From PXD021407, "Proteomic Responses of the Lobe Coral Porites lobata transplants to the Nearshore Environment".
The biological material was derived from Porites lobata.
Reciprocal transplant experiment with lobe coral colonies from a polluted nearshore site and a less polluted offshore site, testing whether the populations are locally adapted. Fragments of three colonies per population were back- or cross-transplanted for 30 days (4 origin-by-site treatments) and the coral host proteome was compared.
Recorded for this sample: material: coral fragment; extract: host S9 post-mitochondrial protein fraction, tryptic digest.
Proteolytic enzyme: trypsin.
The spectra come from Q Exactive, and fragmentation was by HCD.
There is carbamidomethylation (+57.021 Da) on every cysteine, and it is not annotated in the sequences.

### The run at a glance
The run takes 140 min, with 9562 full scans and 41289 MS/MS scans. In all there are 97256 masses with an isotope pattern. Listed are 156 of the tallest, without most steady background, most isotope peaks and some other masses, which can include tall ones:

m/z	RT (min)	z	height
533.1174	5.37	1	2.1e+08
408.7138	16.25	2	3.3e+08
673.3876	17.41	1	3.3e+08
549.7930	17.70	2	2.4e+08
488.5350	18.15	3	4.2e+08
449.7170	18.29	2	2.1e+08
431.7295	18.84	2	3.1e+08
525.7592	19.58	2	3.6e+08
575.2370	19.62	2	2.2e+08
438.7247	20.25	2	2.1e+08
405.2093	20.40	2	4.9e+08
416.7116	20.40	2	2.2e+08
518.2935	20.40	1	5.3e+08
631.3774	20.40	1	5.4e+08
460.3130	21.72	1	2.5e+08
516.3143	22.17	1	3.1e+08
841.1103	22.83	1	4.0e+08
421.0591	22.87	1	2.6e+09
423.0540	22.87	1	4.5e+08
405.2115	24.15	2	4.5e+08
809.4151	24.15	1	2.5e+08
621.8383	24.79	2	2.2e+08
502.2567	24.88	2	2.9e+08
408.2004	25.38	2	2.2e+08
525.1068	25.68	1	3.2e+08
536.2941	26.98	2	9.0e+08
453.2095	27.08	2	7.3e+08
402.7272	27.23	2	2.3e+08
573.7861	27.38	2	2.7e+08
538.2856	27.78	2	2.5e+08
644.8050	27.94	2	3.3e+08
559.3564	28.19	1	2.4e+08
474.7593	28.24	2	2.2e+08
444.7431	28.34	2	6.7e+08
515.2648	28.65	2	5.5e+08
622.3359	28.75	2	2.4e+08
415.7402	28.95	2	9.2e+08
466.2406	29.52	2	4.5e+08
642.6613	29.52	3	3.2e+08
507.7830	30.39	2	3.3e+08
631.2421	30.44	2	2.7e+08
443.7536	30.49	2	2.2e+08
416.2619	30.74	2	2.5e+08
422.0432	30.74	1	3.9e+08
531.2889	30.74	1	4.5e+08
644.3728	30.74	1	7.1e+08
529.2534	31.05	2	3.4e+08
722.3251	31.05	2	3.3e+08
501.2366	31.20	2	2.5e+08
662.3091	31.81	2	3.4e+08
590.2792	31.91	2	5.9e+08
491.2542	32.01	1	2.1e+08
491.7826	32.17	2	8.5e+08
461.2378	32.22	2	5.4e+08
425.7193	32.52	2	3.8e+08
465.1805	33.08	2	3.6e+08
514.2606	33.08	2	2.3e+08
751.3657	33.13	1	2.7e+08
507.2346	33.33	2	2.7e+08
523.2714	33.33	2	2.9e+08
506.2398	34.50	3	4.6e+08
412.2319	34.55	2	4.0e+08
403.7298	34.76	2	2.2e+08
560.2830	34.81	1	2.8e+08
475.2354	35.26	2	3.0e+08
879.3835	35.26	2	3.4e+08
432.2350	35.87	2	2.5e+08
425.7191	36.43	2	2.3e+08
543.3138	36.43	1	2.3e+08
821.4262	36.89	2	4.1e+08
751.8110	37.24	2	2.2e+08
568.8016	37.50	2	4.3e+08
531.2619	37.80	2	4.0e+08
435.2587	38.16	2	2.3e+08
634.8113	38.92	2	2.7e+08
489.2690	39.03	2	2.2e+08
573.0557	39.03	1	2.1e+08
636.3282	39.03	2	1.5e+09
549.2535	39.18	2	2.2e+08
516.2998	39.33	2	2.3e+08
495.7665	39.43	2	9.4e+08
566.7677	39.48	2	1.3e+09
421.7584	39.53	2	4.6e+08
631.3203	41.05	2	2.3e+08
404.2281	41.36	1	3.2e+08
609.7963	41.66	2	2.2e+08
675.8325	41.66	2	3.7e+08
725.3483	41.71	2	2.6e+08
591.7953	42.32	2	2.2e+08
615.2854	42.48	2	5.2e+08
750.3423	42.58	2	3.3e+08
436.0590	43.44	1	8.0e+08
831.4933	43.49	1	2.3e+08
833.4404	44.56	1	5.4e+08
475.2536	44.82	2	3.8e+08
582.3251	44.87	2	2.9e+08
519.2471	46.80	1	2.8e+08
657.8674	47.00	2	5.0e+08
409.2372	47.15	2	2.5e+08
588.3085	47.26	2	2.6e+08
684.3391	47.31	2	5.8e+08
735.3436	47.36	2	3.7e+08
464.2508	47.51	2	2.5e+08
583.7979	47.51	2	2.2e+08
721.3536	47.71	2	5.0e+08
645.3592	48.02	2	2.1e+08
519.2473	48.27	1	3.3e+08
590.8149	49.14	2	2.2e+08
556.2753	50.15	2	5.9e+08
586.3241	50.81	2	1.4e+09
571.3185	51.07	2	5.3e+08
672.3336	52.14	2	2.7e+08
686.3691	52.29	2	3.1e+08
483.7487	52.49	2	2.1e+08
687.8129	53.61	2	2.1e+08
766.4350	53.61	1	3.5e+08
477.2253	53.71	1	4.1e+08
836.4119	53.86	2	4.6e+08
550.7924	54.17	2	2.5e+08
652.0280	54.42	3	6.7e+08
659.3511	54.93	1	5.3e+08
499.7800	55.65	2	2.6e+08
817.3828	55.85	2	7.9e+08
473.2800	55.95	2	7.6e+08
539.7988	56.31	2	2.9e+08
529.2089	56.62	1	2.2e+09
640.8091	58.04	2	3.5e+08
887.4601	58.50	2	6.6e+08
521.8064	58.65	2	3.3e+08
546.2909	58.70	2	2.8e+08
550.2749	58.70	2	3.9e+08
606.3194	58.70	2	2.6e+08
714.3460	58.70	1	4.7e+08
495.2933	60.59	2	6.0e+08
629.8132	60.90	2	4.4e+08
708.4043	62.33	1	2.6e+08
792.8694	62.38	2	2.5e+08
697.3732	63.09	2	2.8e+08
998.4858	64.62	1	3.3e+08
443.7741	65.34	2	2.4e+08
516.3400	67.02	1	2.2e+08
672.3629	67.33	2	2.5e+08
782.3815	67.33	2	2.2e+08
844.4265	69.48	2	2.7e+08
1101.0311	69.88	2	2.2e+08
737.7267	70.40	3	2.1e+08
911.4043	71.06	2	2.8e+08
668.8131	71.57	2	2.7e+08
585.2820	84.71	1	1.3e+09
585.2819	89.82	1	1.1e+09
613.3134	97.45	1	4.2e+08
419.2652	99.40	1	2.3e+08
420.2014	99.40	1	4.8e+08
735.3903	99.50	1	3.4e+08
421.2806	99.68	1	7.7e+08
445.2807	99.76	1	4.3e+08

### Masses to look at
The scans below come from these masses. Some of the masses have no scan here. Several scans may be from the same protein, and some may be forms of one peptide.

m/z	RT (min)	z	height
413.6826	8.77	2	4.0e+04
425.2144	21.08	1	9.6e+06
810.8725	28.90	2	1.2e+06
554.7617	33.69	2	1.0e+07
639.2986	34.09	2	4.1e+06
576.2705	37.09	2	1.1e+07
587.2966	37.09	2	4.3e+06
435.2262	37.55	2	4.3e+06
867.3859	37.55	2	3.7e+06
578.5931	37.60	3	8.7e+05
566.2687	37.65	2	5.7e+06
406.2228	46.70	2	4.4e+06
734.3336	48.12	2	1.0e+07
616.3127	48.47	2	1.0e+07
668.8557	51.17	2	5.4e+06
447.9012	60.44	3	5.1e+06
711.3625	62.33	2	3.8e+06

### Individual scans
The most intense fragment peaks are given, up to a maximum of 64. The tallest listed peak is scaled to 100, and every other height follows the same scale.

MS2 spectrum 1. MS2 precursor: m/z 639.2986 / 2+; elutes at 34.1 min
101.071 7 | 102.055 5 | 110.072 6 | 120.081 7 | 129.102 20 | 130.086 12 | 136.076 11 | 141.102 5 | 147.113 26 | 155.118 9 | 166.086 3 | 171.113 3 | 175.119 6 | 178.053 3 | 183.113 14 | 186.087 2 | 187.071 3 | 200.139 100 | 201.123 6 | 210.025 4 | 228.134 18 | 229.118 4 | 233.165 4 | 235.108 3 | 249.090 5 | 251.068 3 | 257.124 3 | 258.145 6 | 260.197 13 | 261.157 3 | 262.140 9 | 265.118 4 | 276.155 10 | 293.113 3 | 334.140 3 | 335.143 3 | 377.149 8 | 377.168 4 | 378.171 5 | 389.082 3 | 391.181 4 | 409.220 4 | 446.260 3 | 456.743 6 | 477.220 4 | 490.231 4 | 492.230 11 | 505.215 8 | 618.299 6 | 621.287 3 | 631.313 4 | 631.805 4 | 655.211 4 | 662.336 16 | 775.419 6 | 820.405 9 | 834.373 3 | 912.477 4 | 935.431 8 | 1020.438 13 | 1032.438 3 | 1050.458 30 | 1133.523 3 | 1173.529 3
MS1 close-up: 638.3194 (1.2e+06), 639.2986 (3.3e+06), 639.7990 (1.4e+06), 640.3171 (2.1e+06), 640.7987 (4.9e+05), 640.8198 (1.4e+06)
Matched peaks: a2 at 200.139, y10 at 1050.458, y1 at 147.113, y1-H2O at 129.102, b2 at 228.134, y6 at 662.336, y1-NH3 at 130.086, y4 at 492.230, y2 at 276.155, y8 at 820.405, y9 at 935.431, internal ID-CO at 201.123, y2-H2O at 258.145, immonium E at 102.055, internal ID at 229.118, y3 at 391.181, y10-H2O at 1032.438, internal GI at 171.113
Peptide: NIDDGTGITDEK
How sure: 99%
Source protein: DUF218 domain-containing protein (PLOB_00004993, A0ABN8QDC9)

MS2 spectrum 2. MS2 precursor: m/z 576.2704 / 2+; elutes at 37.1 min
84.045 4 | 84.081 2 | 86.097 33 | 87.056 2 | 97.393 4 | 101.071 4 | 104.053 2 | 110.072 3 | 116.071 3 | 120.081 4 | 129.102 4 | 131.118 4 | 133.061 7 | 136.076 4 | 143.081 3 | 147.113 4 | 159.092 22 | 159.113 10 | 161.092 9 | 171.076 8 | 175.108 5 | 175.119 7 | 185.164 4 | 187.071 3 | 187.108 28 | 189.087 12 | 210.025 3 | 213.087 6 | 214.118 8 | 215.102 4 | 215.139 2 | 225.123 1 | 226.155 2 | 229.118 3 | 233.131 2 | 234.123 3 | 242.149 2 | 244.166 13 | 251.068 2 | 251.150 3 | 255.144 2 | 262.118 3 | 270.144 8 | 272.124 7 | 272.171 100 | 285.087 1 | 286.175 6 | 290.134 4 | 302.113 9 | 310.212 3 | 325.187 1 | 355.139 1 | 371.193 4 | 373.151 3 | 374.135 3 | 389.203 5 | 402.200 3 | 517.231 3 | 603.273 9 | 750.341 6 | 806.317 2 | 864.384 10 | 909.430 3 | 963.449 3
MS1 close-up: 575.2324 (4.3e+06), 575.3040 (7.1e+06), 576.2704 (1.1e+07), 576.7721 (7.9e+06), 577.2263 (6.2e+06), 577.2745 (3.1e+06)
Matched peaks: y2 at 272.171, internal SV at 187.108, b2 at 189.087, internal SV-CO at 159.113, y7 at 864.384, a2 at 161.092, y5 at 603.273, b3-H2O at 270.144, b2-H2O at 171.076, internal VN at 214.118, y1 at 175.119, y6 at 750.341, internal DP at 213.087, immonium F at 120.081, b4 at 402.200, internal NF at 262.118, internal NF-CO at 234.123, y8 at 963.449, y9-NH3²⁺ at 517.231, immonium N at 87.056, y2-NH3 at 255.144
Peptide: TSVNFTDDPR
How sure: 99%
Source protein: ornithine carbamoyltransferase (PLOB_00000250, A0ABN8MP68)

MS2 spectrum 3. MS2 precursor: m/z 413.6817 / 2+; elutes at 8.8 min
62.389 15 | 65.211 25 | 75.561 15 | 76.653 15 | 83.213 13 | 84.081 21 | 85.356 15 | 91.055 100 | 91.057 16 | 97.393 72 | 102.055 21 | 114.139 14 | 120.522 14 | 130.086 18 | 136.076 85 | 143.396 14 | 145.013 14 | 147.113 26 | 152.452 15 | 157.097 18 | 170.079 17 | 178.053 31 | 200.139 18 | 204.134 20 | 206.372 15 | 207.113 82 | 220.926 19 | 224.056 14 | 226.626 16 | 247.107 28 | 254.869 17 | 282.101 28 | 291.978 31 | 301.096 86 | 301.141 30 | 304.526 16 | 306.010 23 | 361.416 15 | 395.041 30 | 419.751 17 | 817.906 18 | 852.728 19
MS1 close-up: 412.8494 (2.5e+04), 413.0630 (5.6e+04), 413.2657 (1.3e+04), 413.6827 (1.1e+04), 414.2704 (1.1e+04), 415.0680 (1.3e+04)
Matched peaks: no ion series assigned
Peptide: unidentified

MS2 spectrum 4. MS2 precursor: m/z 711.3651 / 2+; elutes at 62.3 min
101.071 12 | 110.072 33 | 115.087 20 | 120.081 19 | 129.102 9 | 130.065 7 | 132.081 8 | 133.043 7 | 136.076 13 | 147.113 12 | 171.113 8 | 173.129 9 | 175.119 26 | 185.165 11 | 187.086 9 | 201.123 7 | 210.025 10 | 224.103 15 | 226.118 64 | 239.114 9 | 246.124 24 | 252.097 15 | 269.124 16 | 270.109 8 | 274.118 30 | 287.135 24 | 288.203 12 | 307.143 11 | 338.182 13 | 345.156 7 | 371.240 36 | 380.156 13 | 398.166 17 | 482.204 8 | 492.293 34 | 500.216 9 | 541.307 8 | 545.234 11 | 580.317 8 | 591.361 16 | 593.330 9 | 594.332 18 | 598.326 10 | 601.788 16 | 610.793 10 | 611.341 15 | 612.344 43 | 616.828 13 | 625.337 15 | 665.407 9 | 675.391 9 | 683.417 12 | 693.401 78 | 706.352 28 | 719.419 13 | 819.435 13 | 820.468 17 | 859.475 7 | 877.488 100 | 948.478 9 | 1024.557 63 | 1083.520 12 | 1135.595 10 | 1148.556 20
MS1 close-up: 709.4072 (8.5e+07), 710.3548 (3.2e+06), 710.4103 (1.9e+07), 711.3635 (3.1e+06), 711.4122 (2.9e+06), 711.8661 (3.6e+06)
Matched peaks: y8 at 877.488, y9 at 1024.557, y4 at 492.293, y1 at 175.119, internal GTQ at 287.135, immonium F at 120.081, b4 at 398.166, y7 at 820.468, y5 at 591.361, internal GTQ-H2O at 269.124, b3-H2O at 252.097, y11²⁺ at 625.337, b4-H2O at 380.156, y11-NH3²⁺ at 616.828, y6 at 719.419, y2 at 288.203, immonium Q at 101.071, b5 at 545.234, y10-NH3 at 1135.595, b3 at 270.109, y8-H2O at 859.475
Peptide: DGPQFGTQVGFIR
How sure: 99%
Source protein: DUF218 domain-containing protein (PLOB_00004993, A0ABN8QDC9)

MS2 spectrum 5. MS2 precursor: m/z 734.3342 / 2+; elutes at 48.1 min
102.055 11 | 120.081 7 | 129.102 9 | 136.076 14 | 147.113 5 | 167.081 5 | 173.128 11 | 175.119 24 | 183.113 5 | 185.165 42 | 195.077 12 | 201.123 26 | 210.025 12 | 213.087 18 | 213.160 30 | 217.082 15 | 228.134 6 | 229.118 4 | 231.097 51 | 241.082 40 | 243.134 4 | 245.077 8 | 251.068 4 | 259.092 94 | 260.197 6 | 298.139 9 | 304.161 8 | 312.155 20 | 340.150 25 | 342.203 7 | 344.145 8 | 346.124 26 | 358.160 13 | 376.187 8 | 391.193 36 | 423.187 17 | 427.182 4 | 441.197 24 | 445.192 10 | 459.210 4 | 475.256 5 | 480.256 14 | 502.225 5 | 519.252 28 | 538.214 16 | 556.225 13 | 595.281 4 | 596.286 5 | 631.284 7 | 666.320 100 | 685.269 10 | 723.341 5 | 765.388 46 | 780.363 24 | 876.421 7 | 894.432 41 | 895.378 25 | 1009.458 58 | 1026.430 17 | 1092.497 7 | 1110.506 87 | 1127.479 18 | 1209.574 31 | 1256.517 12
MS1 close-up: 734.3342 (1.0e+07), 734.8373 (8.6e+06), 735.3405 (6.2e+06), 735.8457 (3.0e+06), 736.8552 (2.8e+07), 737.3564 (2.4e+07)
Matched peaks: y5 at 666.320, b2 at 259.092, y9 at 1110.506, y8 at 1009.458, a2 at 231.097, y6 at 765.388, y7 at 894.432, b2-H2O at 241.082, y3 at 391.193, y10 at 1209.574, y4 at 519.252, internal VT at 201.123, internal TDE at 346.124, b3-H2O at 340.150, y1 at 175.119, b4-H2O at 441.197, internal TD at 217.082, b3 at 358.160, b5-H2O at 556.225, internal VT-CO at 173.128, a1 at 102.055, internal EVTD at 445.192, b6-H2O at 685.269, internal DE at 245.077, internal EVF at 376.187, y2 at 304.161, internal DEV at 344.145, immonium F at 120.081, y7-H2O at 876.421, y9-H2O at 1092.497, internal VT-H2O at 183.113, y10-H2O²⁺ at 596.286, y4-NH3 at 502.225, internal EV at 229.118, b4 at 459.210
Peptide: EEVTDEVFQSER
How sure: 99%
Source protein: ornithine carbamoyltransferase (PLOB_00000250, A0ABN8MP68)

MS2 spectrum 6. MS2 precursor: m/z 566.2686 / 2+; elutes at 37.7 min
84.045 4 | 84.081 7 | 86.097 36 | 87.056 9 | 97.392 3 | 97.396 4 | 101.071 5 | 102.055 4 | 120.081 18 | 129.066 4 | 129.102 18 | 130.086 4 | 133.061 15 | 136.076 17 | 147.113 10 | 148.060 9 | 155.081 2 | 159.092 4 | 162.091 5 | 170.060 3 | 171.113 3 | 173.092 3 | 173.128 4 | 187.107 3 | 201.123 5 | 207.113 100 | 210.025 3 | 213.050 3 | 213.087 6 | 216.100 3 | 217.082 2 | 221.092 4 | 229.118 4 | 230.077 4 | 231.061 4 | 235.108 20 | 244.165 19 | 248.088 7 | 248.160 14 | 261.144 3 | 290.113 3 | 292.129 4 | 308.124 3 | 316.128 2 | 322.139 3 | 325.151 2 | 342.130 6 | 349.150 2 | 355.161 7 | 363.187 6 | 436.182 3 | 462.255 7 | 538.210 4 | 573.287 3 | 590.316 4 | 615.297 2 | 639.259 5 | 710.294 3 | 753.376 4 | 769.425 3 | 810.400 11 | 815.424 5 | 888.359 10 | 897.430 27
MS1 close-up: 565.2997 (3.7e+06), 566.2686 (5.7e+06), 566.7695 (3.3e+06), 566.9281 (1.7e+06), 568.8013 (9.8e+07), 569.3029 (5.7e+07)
Matched peaks: a2 at 207.113, y8 at 897.430, b2 at 235.108, immonium F at 120.081, y1-H2O at 129.102, immonium Y at 136.076, y2 at 248.160, y7 at 810.400, y1 at 147.113, y4 at 462.255, immonium K-NH3 at 84.081, y3 at 363.187, immonium Q at 101.071, y1-NH3 at 130.086, y5 at 590.316, y6 at 753.376, internal YQ at 292.129, immonium Q-NH3 at 84.045, internal GY at 221.092, b3 at 322.139, internal SGYQ at 436.182, internal SGY at 308.124, internal SGY-H2O at 290.113, y5-NH3 at 573.287, internal DT at 217.082, internal GYQ at 349.150
Peptide: SFSGYQVDTK
How sure: 99%
Source protein: ornithine carbamoyltransferase (PLOB_00000250, A0ABN8MP68)

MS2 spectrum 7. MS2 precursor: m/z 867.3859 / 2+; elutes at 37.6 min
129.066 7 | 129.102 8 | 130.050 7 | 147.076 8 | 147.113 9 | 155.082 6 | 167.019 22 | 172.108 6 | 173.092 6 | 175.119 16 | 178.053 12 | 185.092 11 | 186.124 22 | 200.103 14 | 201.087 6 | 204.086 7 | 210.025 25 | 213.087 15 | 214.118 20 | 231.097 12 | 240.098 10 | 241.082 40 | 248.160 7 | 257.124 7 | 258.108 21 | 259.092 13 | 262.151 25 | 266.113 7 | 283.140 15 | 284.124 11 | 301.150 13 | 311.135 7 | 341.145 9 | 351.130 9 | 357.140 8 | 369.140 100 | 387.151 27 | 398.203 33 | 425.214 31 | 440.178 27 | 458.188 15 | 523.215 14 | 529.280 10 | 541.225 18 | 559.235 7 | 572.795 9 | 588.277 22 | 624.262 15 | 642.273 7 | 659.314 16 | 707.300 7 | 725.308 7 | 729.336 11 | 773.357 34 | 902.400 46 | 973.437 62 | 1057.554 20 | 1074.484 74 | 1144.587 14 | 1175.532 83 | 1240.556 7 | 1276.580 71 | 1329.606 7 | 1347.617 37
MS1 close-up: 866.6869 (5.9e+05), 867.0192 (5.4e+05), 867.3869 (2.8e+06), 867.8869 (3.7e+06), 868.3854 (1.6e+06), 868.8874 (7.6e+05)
Matched peaks: b3-H2O at 369.140, y10 at 1175.532, y9 at 1074.484, y11 at 1276.580, y8 at 973.437, y7 at 902.400, b2-H2O at 241.082, y12 at 1347.617, y6 at 773.357, y3 at 425.214, b3 at 387.151, b4-H2O at 440.178, y2 at 262.151, y4 at 588.277, internal EQ at 258.108, b5-H2O at 541.225, y5 at 659.314, y1 at 175.119, internal QAT-H2O at 283.140, b4 at 458.188, internal QA at 200.103, b2 at 259.092, internal QAT at 301.150, a2 at 231.097, y13-H2O²⁺ at 729.336, internal EQ-H2O at 240.098, b5 at 559.235, y12-H2O at 1329.606, b6-H2O at 642.273, internal QA-CO at 172.108, internal AE at 201.087, internal AT-H2O at 155.082, internal AT at 173.092
Peptide: EEQATTTAENAYYSR
How sure: 99%
Source protein: DUF218 domain-containing protein (PLOB_00004993, A0ABN8QDC9)

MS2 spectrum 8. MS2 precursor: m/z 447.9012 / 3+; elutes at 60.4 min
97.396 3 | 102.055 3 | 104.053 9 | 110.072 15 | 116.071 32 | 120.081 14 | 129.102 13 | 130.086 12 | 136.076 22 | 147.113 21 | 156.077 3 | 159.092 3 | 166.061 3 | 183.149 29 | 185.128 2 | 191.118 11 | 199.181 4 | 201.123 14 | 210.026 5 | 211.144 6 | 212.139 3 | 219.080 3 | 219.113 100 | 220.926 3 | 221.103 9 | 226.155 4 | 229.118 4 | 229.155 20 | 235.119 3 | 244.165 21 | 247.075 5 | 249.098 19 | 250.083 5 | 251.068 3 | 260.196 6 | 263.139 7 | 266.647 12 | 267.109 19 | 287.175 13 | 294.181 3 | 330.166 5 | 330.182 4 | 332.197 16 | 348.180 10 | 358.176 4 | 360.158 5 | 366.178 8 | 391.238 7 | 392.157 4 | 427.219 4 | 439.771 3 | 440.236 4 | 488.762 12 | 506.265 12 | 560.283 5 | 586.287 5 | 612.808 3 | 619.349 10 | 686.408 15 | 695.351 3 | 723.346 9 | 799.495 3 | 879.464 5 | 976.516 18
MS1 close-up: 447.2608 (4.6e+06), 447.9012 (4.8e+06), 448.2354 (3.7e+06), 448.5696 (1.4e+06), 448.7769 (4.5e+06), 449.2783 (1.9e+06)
Matched peaks: no ion series assigned
Peptide: unassigned

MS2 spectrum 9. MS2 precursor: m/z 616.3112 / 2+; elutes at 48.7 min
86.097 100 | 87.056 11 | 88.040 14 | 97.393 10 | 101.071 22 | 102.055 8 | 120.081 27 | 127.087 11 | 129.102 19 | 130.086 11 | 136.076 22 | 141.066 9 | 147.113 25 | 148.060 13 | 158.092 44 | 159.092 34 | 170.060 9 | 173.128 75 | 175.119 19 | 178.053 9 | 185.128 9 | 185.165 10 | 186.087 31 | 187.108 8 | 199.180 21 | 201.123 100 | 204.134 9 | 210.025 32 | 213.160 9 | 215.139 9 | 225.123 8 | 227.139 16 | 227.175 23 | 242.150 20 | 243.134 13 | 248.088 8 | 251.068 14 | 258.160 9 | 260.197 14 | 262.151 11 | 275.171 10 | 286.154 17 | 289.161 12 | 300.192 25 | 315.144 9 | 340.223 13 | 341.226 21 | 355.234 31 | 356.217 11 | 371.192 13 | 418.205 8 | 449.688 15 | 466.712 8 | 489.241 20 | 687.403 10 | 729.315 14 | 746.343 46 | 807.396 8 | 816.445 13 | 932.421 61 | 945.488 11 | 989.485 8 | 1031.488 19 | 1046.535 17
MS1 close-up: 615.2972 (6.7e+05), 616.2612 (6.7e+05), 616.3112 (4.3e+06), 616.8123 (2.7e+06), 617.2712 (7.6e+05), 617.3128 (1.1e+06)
Matched peaks: b2 at 201.123, immonium L/I at 86.097, a2 at 173.128, y7 at 932.421, y6 at 746.343, y1-NH3 at 158.092, immonium W at 159.092, b3 at 300.192, immonium Q at 101.071, y4 at 489.241, y8 at 1031.488, y1 at 175.119, internal VW at 286.154, y6-NH3 at 729.315, y2 at 289.161, immonium N at 87.056, internal LV-CO at 185.165, internal LV at 213.160, internal VW-CO at 258.160, internal WQ at 315.144, y3 at 418.205, y7²⁺ at 466.712, immonium E at 102.055
Peptide: SLVWQEAENR
How sure: 90%
Source protein: ornithine carbamoyltransferase (PLOB_00000250, A0ABN8MP68)

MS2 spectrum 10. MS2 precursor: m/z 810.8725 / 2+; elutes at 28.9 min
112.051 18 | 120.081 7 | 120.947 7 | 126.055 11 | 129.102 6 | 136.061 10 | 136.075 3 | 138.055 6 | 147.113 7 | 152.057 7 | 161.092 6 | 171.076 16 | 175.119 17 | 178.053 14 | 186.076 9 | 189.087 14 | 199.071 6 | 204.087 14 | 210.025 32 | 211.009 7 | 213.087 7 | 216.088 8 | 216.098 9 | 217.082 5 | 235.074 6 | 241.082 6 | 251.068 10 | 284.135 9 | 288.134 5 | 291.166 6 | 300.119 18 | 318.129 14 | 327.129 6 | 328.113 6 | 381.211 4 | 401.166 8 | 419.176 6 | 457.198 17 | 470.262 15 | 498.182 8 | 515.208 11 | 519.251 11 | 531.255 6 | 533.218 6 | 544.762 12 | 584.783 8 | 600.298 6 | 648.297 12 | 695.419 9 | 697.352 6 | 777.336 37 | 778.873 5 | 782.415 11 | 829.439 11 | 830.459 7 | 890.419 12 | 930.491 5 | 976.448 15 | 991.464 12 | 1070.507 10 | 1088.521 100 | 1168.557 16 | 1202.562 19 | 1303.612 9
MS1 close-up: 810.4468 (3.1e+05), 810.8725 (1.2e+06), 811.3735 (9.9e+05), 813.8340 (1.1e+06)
Matched peaks: y9 at 1088.521, y6 at 777.336, y10 at 1202.562, b3-H2O at 300.119, y1 at 175.119, b2-H2O at 171.076, b2 at 189.087, b3 at 318.129, y9²⁺ at 544.762, y7 at 890.419, y5 at 648.297, y8 at 991.464, y4 at 519.251, b5-H2O at 515.208, y9-H2O at 1070.507, y11 at 1303.612, internal TN at 216.098, b4-H2O at 401.166, b4 at 419.176, internal SE-H2O at 199.071, a2 at 161.092, b5 at 533.218, internal SE at 217.082
Peptide: TSETNPTIEESQER
How sure: 99%
Source protein: DUF676 domain-containing protein (PLOB_00017779, A0ABN8NIL3)

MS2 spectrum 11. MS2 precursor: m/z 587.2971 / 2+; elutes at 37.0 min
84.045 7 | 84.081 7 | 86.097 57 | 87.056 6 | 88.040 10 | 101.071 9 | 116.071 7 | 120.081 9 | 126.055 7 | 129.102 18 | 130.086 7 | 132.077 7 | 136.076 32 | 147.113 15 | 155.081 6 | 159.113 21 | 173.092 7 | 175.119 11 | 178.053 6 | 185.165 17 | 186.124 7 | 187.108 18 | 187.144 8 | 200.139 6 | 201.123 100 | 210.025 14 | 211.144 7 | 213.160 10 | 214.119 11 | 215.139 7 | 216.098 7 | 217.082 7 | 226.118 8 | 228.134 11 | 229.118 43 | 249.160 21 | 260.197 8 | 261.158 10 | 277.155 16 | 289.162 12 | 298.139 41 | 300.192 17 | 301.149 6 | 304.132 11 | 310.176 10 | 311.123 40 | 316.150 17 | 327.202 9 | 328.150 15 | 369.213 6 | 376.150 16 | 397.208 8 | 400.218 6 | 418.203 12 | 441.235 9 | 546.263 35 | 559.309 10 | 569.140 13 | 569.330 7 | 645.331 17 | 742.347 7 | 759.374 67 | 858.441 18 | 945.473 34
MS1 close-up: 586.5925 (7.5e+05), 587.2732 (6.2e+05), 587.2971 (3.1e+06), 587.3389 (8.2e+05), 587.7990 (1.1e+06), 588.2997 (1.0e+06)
Matched peaks: a2 at 201.123, y6 at 759.374, immonium L/I at 86.097, b2 at 229.118, b3-H2O at 298.139, y4 at 546.263, y8 at 945.473, internal SV-CO at 159.113, internal SV at 187.108, y7 at 858.441, internal LSV at 300.192, y5 at 645.331, b3 at 316.150, y3 at 418.203, y2 at 289.162, y1 at 175.119, internal VQ at 228.134, internal VN at 214.119, a1 at 88.040, immonium Q at 101.071, b4-H2O at 397.208, immonium E-H2O at 84.045, y6-NH3 at 742.347, internal VN-CO at 186.124, internal SVN at 301.149, immonium N at 87.056, internal VQ-CO at 200.139, internal SVNV at 400.218
Peptide: DLSVNVQENR
How sure: 99%
Source protein: DUF218 domain-containing protein (PLOB_00004993, A0ABN8QDC9)

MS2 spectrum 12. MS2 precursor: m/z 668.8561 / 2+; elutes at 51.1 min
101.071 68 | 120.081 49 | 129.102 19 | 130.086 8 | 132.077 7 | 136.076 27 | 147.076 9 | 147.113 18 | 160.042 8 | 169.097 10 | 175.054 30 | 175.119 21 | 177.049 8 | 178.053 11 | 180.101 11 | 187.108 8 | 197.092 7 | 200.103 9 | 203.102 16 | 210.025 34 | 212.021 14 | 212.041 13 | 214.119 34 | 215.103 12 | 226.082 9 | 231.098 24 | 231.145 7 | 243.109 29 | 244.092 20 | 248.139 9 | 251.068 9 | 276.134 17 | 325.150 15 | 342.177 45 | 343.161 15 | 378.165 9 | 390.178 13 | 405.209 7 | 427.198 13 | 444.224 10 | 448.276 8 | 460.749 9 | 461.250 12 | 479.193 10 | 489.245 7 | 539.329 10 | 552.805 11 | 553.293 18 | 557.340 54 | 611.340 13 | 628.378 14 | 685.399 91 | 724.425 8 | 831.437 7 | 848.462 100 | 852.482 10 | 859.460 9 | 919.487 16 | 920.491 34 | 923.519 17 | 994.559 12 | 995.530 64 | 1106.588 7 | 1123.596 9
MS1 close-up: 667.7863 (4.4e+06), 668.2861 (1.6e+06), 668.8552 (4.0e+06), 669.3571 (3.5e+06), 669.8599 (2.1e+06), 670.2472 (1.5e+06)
Matched peaks: immonium Q at 101.071, immonium Y at 136.076, y1-H2O at 129.102, y10-NH3²⁺ at 553.293, y1 at 147.113, y8 at 923.519, b3-H2O at 325.150, b3 at 343.161, y5 at 611.340, b2 at 215.103, y9 at 994.559, y10-H2O²⁺ at 552.805, y7 at 852.482, y6 at 724.425, a2 at 187.108, y1-NH3 at 130.086, y4 at 448.276, b2-H2O at 197.092
Peptide: VDQAAQIYTSLK
How sure: 90%
Source protein: DUF218 domain-containing protein (PLOB_00004993, A0ABN8QDC9)
Looks chimeric with: VNQFYGAPTALR, charge 2, m/z 668.85; its peaks: y1 at 175.119, b2 at 214.119, b3 at 342.177, b4 at 489.245, y5 at 557.340, y6 at 628.378, y7 at 685.399, y8 at 848.462, y9 at 995.530, y10 at 1123.596

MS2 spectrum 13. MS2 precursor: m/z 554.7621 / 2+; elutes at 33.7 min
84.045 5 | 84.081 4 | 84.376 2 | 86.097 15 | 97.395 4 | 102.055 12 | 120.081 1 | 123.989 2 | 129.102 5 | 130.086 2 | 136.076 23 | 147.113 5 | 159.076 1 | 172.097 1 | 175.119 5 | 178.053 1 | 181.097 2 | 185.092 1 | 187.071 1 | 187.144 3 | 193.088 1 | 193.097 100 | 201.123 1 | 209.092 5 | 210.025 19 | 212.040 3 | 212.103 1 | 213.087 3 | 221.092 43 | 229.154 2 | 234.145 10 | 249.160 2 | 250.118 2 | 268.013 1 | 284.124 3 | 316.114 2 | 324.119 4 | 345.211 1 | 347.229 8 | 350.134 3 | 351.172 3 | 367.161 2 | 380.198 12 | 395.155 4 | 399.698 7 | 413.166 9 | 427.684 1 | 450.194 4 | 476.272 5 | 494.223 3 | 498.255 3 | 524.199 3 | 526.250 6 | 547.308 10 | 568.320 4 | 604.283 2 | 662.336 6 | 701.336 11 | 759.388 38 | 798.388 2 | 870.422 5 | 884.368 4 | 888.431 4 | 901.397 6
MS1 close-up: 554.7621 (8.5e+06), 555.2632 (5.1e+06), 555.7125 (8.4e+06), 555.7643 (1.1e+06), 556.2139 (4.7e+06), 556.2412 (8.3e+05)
Matched peaks: a2 at 193.097, b2 at 221.092, y7 at 759.388, immonium Y at 136.076, immonium L/I at 86.097, y7²⁺ at 380.198, immonium E at 102.055, y5 at 547.308, y2 at 234.145, internal EPDA at 413.166, y3 at 347.229, y6 at 662.336, y9²⁺ at 526.250, y8-H2O at 870.422, immonium E-H2O at 84.045, y1 at 147.113, y4 at 476.272, y1-H2O at 129.102, immonium K-NH3 at 84.081, y8 at 888.431, internal PDA at 284.124, b3 at 350.134, internal PD at 213.087, internal DAE at 316.114, y1-NH3 at 130.086, internal PD-CO at 185.092, internal IS at 201.123, internal DA at 187.071, internal DA-CO at 159.076
Peptide: GYEPDAEISK
How sure: 99%
Source protein: ornithine carbamoyltransferase (PLOB_00000250, A0ABN8MP68)

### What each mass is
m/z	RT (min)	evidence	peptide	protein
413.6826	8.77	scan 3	unlabelled	-
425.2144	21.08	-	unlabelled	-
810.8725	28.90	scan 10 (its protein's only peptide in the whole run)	TSETNPTIEESQER	DUF676 domain-containing protein (A0ABN8NIL3) (rests on one peptide)
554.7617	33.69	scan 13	GYEPDAEISK	ornithine carbamoyltransferase (A0ABN8MP68)
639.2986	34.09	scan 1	NIDDGTGITDEK	DUF218 domain-containing protein (A0ABN8QDC9)
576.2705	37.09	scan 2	TSVNFTDDPR	ornithine carbamoyltransferase (A0ABN8MP68)
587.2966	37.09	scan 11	DLSVNVQENR	DUF218 domain-containing protein (A0ABN8QDC9)
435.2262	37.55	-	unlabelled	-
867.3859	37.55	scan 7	EEQATTTAENAYYSR	DUF218 domain-containing protein (A0ABN8QDC9)
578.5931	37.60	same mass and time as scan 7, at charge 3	EEQATTTAENAYYSR	DUF218 domain-containing protein (A0ABN8QDC9)
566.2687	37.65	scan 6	SFSGYQVDTK	ornithine carbamoyltransferase (A0ABN8MP68)
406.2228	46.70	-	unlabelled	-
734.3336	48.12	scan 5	EEVTDEVFQSER	ornithine carbamoyltransferase (A0ABN8MP68)
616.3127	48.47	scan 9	SLVWQEAENR	ornithine carbamoyltransferase (A0ABN8MP68)
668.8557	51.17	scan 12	VDQAAQIYTSLK	DUF218 domain-containing protein (A0ABN8QDC9)
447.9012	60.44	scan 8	unlabelled	-
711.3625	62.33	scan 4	DGPQFGTQVGFIR	DUF218 domain-containing protein (A0ABN8QDC9)

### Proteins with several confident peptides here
- Scans 1, 4, 7, 11 and 12: 5 peptides of DUF218 domain-containing protein (PLOB_00004993, A0ABN8QDC9). These scans cover residues 44-55, 99-113, 241-250, 413-424 and 448-460 of its 473 residues.
- Scans 2, 5, 6, 9 and 13: 5 peptides of ornithine carbamoyltransferase (PLOB_00000250, A0ABN8MP68). These scans cover residues 239-248, 259-268, 297-306 and 326-347 of its 371 residues.